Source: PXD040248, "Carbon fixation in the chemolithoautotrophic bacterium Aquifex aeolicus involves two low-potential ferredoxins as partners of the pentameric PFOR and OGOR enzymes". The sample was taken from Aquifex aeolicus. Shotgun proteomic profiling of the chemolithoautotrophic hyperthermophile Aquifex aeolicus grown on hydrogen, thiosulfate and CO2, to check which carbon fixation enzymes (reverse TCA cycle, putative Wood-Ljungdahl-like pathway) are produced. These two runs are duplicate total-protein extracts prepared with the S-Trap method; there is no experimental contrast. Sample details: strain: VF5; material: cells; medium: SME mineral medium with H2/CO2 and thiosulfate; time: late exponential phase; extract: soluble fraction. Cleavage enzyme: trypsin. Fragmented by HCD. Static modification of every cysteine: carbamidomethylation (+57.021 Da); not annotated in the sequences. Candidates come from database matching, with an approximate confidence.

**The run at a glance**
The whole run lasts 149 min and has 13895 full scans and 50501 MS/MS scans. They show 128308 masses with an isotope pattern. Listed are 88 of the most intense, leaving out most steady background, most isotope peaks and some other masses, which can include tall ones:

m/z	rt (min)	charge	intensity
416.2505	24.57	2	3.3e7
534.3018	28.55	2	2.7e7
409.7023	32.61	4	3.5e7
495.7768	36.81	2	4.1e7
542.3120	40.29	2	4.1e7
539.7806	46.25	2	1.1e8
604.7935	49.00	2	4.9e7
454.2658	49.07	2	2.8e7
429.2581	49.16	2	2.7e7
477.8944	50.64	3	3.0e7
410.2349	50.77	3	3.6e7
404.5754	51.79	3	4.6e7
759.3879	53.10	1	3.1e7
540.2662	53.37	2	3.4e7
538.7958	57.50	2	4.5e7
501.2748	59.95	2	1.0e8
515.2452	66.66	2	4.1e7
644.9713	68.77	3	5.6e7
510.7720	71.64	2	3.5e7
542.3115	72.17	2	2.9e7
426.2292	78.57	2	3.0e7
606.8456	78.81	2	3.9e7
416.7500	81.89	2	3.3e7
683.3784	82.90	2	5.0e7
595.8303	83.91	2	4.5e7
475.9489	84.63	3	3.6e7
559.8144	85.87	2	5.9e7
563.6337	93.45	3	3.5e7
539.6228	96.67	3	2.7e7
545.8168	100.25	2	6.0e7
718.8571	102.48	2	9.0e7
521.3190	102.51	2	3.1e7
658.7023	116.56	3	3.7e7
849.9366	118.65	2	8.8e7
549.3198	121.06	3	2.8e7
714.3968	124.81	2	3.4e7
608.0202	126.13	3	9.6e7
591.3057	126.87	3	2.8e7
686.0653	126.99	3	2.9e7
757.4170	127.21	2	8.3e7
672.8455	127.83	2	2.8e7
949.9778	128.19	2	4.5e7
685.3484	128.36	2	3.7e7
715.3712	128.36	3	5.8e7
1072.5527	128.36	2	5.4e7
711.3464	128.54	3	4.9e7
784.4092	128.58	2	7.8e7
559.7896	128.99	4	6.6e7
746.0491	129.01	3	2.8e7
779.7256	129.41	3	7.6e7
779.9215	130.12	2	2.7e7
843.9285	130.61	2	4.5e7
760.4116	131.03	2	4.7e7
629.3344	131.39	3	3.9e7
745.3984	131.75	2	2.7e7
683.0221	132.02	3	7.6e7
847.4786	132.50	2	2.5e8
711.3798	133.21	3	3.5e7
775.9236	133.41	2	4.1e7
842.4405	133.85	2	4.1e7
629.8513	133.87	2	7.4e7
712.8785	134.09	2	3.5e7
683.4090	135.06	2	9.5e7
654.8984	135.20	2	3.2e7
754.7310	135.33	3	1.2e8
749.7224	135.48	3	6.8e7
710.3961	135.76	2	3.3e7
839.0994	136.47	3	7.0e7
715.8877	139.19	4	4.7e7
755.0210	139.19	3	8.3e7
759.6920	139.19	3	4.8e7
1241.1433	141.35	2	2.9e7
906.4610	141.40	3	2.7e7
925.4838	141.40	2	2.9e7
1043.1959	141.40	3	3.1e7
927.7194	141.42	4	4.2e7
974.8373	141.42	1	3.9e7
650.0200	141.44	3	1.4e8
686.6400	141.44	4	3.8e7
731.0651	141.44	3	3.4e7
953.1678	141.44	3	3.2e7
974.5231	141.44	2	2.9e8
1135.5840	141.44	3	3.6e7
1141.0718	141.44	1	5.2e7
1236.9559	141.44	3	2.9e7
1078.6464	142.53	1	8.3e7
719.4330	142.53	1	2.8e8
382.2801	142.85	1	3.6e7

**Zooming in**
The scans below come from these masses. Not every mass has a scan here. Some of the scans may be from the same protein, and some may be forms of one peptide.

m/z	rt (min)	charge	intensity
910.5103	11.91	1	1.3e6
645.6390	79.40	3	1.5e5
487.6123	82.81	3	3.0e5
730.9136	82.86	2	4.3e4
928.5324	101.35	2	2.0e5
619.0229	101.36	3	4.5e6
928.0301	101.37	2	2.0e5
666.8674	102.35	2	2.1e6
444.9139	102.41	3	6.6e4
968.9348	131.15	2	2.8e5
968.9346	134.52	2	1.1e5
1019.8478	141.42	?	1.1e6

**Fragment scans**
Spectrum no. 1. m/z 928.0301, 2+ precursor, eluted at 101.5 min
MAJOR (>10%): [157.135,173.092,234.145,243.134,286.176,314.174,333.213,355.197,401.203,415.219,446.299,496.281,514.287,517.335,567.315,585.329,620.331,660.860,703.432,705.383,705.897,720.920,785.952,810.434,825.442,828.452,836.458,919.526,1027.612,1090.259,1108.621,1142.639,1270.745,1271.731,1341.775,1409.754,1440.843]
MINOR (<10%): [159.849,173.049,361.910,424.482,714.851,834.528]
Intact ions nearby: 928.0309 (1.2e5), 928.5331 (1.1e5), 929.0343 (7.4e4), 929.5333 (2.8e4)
What each peak is: y2 (234.145); y3 (333.213); y4 (446.299); y5 (517.335); y7 (703.432); y10 (1027.612); y11 (1142.639); y12 (1270.745); y13 (1341.775); y14 (1440.843); y14++ (720.920); b2 (173.092); b3 (286.176); b4 (415.219); b5 (514.287); b6 (585.329); b8 (828.452); b12++ (620.331); b14 (1409.754); b14++ (705.383); b5-H2O (496.281); b6-H2O (567.315); b8-H2O (810.434); b13-H2O++ (660.860); parent-NH3++ (919.526); int IE (243.134)
Candidate: TAIEVAKDPNISVALVSK
Certainty: high
Next best: -

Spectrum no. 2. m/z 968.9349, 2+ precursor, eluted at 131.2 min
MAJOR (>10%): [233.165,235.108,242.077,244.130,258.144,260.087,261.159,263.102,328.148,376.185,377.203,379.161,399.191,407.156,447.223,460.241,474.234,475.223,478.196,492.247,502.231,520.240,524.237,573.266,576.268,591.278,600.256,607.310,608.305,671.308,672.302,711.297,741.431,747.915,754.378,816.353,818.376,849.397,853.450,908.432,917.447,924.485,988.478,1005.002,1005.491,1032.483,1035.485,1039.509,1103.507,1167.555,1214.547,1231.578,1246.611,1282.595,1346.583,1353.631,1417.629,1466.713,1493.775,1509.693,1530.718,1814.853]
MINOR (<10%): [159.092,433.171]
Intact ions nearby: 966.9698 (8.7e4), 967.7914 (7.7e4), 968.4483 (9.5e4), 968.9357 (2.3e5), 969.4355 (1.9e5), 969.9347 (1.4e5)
What each peak is: y3 (377.203); y4 (524.237); y5 (671.308); y6 (818.376); y7 (917.447); y8 (988.478); y9 (1103.507); y10 (1231.578); y11 (1346.583); y12 (1417.629); y13 (1530.718); b3 (260.087); b4 (407.156); b5 (520.240); b6 (591.278); y2-H2O (258.144); y4-CH4SO (460.241); y5-CH4SO (607.310); y6-CH4SO (754.378); y7-CH4SO (853.450); y8-CH4SO (924.485); y9-CH4SO (1039.509); y10-NH3 (1214.547); y11-CH4SO (1282.595); y12-CH4SO (1353.631); y13-CH4SO (1466.713); b3-H2O (242.077); b5-H2O (502.231); b6-H2O (573.266); b8-H2O (816.353); a4 (379.161); a5 (492.247); int FL-CO (233.165); int DF-CO (235.108); int FL (261.159); int DF (263.102); int DFL (376.185); int DFLA (447.223)
Candidate: GSDFLADQDAVFFM[+15.9949]TEK
Certainty: high
Next best: -

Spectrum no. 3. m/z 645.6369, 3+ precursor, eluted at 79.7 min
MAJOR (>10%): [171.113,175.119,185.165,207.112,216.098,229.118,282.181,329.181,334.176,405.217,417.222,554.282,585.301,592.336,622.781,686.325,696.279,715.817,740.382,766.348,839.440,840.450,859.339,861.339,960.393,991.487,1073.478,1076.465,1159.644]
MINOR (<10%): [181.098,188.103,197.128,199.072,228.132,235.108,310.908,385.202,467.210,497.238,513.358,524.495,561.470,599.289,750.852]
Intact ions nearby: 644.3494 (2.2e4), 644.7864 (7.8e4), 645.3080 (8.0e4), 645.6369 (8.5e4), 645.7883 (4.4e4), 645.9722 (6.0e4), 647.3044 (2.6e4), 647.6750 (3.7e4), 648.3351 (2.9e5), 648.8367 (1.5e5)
What each peak is: y1 (175.119); y4 (417.222); y5 (554.282); y7 (740.382); y8 (839.440); b2 (171.113); b3 (334.176); b4 (405.217); y8 M+1 (840.450)
Candidate: GLYAIGECACVSVHGANR with an M+1 precursor
Certainty: fairly high
Next best: -

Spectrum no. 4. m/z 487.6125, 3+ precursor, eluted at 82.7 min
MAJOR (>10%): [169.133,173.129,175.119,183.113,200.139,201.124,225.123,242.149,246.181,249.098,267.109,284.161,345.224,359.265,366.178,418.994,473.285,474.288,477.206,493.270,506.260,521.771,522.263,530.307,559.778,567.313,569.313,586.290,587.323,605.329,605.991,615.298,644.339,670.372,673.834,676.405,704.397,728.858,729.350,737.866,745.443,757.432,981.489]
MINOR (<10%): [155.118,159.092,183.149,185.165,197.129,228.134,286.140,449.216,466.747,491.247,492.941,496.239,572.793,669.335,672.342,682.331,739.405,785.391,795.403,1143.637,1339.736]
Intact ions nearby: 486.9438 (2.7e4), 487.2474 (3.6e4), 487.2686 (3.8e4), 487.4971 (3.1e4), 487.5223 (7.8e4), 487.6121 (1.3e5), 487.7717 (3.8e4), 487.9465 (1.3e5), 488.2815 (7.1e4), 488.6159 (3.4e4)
What each peak is: y1 (175.119); y3 (345.224); y5 (473.285); y6 (530.307); y7 (587.323); y9 (757.432); b4 (506.260); b5 (605.329); b6 (704.397); a6 (676.405); int IGG (228.134); int AGL (242.149)
Candidate: KYDVVVIGGGGAGLR
Certainty: high
Next best: -

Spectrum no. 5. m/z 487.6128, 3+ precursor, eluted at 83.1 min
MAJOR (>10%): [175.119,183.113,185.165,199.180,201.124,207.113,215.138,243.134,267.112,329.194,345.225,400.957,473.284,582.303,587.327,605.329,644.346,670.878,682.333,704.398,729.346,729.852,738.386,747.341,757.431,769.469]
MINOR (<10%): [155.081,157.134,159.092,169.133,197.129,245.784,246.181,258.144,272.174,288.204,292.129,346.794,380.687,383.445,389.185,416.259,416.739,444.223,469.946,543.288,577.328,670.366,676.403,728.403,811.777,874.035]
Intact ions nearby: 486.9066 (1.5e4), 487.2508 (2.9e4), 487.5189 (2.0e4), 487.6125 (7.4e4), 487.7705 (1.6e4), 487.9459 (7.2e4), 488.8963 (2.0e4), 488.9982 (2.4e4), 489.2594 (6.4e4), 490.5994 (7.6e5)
The same precursor as scan 4 and at about the same time. Shared peaks include that scan's b5, b6, y1, y3, y5, y7 and y9.
What each peak is: y1 (175.119); y2 (288.204); y3 (345.225); y4 (416.259); y5 (473.284); y7 (587.327); y8 (644.346); y9 (757.431); b5 (605.329); b6 (704.398); b3-H2O (389.185); a6 (676.403)
Candidate: KYDVVVIGGGGAGLR
Certainty: high
Next best: -

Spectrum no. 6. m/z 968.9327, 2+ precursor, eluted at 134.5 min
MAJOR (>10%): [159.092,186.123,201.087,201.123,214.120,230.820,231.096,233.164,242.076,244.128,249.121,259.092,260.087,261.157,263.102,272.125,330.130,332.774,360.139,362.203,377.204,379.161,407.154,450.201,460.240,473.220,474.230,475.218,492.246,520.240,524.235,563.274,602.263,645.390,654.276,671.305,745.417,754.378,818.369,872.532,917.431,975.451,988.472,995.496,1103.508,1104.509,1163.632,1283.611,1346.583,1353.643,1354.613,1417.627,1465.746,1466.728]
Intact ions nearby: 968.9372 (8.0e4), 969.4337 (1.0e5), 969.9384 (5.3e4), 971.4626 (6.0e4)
Same precursor as scan 2, but 3 min later. Recurring here: scan 2's y4, y5, y6, y7, y8, y9, y11 and y12.
What each peak is: y3 (377.204); y4 (524.235); y5 (671.305); y6 (818.369); y7 (917.431); y8 (988.472); y9 (1103.508); y11 (1346.583); y12 (1417.627); b3 (260.087); b4 (407.154); b5 (520.240); y4-CH4SO (460.240); y5-NH3 (654.276); y6-CH4SO (754.378); b3-H2O (242.076); a4 (379.161); a5 (492.246); y9 M+1 (1104.509)
Candidate: GSDFLADQDAVFFM[+15.9949]TEK
Certainty: high
Next best: -

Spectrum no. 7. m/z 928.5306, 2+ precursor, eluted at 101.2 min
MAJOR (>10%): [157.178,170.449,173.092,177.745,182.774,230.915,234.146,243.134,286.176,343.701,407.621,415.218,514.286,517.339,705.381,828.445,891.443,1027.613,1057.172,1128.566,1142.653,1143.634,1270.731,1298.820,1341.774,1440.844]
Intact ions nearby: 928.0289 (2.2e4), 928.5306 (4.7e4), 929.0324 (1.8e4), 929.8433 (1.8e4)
What each peak is: y2 (234.146); y5 (517.339); y10 (1027.613); y11 (1142.653); y12 (1270.731); y13 (1341.774); y14 (1440.844); b2 (173.092); b3 (286.176); b4 (415.218); b5 (514.286); b8 (828.445); b14++ (705.381); int IE (243.134)
Candidate: TAIEVAKDPNISVALVSK with an M+1 precursor
Certainty: high
Next best: -

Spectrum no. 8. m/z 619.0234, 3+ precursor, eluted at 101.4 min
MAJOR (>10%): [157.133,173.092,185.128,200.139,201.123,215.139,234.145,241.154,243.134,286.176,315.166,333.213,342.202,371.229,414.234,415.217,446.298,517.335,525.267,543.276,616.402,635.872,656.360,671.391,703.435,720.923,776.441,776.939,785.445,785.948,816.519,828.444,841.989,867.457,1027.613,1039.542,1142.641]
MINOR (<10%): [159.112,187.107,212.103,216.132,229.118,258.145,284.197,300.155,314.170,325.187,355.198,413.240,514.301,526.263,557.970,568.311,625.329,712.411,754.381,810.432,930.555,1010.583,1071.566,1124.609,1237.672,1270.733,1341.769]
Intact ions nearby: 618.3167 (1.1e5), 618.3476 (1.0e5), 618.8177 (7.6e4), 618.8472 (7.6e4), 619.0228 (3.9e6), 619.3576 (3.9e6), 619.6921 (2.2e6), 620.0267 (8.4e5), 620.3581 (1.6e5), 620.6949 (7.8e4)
The same neutral mass as scan 1, in a different charge state and at about the same time. Shared peaks include that scan's y4, y5, y7, y10, y11, y12, y13 and y14++.
What each peak is: y2 (234.145); y3 (333.213); y4 (446.298); y5 (517.335); y6 (616.402); y7 (703.435); y8 (816.519); y9 (930.555); y10 (1027.613); y11 (1142.641); y12 (1270.733); y12++ (635.872); y13 (1341.769); y13++ (671.391); y14++ (720.923); y15++ (785.445); y16++ (841.989); b2 (173.092); b3 (286.176); b4 (415.217); b8 (828.444); b10 (1039.542); y2-H2O (216.132); y4-NH3++ (215.139); y10-NH3 (1010.583); y14-NH3++ (712.411); y15-H2O++ (776.441); y15-NH3++ (776.939); b8-H2O (810.432); int AI-CO (157.133); int SV-CO (159.112); int AI (185.128); int SV (187.107); int AK (200.139); int IS (201.123); int PN (212.103); int EV (229.118); int IE (243.134); int SVA (258.145); int VAL (284.197); int EVA (300.155); int AIE (314.170); int AKD (315.166); int PNI (325.187); int IEV (342.202); int ISVA (371.229); int AIEV (413.240); int VAKD (414.234); y15++ M+1 (785.948)
Candidate: TAIEVAKDPNISVALVSK
Certainty: high
Next best: -

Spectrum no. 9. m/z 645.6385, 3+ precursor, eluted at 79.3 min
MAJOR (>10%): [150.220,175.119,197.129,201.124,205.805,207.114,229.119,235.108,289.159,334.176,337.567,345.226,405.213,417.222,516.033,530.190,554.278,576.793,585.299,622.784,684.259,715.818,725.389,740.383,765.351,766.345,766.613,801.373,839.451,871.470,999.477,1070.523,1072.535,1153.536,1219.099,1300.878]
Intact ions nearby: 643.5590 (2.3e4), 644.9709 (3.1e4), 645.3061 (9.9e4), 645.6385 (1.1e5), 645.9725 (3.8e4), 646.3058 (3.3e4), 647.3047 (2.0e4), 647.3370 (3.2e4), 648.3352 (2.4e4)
What each peak is: y1 (175.119); y2 (289.159); y4 (417.222); y5 (554.278); y7 (740.383); y8 (839.451); y9 (999.477); y10 (1070.523); y14++ (765.351); b3 (334.176); b4 (405.213); int YA-CO (207.114); int YA (235.108)
Candidate: GLYAIGECACVSVHGANR with an M+1 precursor
Certainty: high
Next best: -

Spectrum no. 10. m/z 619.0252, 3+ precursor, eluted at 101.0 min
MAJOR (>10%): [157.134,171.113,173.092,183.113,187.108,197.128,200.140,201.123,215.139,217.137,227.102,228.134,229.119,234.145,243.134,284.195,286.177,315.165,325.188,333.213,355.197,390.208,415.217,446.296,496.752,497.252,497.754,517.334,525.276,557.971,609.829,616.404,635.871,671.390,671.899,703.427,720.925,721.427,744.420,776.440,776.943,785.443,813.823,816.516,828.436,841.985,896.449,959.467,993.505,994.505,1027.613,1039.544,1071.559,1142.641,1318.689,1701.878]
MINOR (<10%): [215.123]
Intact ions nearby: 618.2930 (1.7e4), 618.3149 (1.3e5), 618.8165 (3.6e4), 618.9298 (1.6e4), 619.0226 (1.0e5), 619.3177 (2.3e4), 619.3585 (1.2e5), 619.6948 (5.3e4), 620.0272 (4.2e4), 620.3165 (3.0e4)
The same precursor as scan 8 and at about the same time. Shared peaks include that scan's y8, y10, y11, y12++, y13++, y14++, y15++ and y16++.
What each peak is: y2 (234.145); y3 (333.213); y4 (446.296); y5 (517.334); y6 (616.404); y7 (703.427); y8 (816.516); y10 (1027.613); y11 (1142.641); y12++ (635.871); y13++ (671.390); y14++ (720.925); y15++ (785.443); y16++ (841.985); b2 (173.092); b3 (286.177); b4 (415.217); b8 (828.436); b10 (1039.544); y4-NH3++ (215.139); y15-H2O++ (776.440); int VA (171.113); int IS-H2O (183.113); int SV (187.108); int AK (200.140); int IS (201.123); int NI (228.134); int EV (229.119); int IE (243.134); int VAL (284.195); int AKD (315.165); int PNI (325.188); y14++ M+1 (721.427); y15-H2O++ M+1 (776.943)
Candidate: TAIEVAKDPNISVALVSK
Certainty: high
Next best: -

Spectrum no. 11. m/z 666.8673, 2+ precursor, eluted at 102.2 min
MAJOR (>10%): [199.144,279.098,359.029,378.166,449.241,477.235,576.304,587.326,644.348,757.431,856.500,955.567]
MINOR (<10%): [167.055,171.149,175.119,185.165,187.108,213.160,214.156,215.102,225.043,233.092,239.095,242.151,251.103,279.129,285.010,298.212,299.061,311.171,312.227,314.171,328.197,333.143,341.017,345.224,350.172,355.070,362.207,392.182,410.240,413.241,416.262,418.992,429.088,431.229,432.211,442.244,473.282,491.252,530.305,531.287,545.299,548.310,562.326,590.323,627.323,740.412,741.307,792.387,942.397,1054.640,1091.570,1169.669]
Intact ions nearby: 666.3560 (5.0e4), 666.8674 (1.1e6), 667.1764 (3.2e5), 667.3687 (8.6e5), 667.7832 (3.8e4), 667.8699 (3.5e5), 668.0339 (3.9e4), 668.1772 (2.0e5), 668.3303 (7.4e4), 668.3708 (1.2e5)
Relative to scan 4, the neutral mass is about 128.10 Da lighter. The peaks in common include scan 4's y1, y3, y5, y6, y7 and y9. Moved by the same mass: that scan's b4 to 378.166 (b3 here), b5 to 477.235 (b4 here), b6 to 576.304 (b5 here).
What each peak is: y1 (175.119); y3 (345.224); y4 (416.262); y5 (473.282); y6 (530.305); y7 (587.326); y8 (644.348); y9 (757.431); y10 (856.500); y11 (955.567); y12 (1054.640); y13 (1169.669); b2 (279.098); b3 (378.166); b4 (477.235); b5 (576.304); y3-NH3 (328.197); y8-NH3 (627.323); y9-NH3 (740.412); a2 (251.103); a3 (350.172); a4 (449.241); a5 (548.310); int VV-CO (171.149); int VI-CO (185.165); int DV-CO (187.108); int VV (199.144); int VI (213.160); int DV (215.102); int AGL (242.151); int VVV (298.212); int VVI (312.227); int DVV (314.171); int DVVV (413.241)
Candidate: YDVVVIGGGGAGLR
Certainty: high
Next best: -

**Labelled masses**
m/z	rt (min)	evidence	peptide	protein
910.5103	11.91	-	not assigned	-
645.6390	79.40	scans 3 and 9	GLYAIGECACVSVHGANR with an M+1 precursor	a variant or close relative of frdA
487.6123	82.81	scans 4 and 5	KYDVVVIGGGGAGLR	frdA
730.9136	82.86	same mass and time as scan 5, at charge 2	KYDVVVIGGGGAGLR	frdA
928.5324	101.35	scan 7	TAIEVAKDPNISVALVSK with an M+1 precursor	frdA
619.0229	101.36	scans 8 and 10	TAIEVAKDPNISVALVSK	frdA
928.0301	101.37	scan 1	TAIEVAKDPNISVALVSK	frdA
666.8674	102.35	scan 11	YDVVVIGGGGAGLR	frdA
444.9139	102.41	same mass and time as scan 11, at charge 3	YDVVVIGGGGAGLR	frdA
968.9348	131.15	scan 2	GSDFLADQDAVFFM[+15.9949]TEK	frdA
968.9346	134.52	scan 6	GSDFLADQDAVFFM[+15.9949]TEK	frdA
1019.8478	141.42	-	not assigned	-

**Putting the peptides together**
- Scans 1, 2, 3, 4, 5, 6, 7, 8, 9, 10 and 11: 5 peptides of Succinate dehydrogenase flavoprotein subunit (frdA, O66855) or of its close relatives.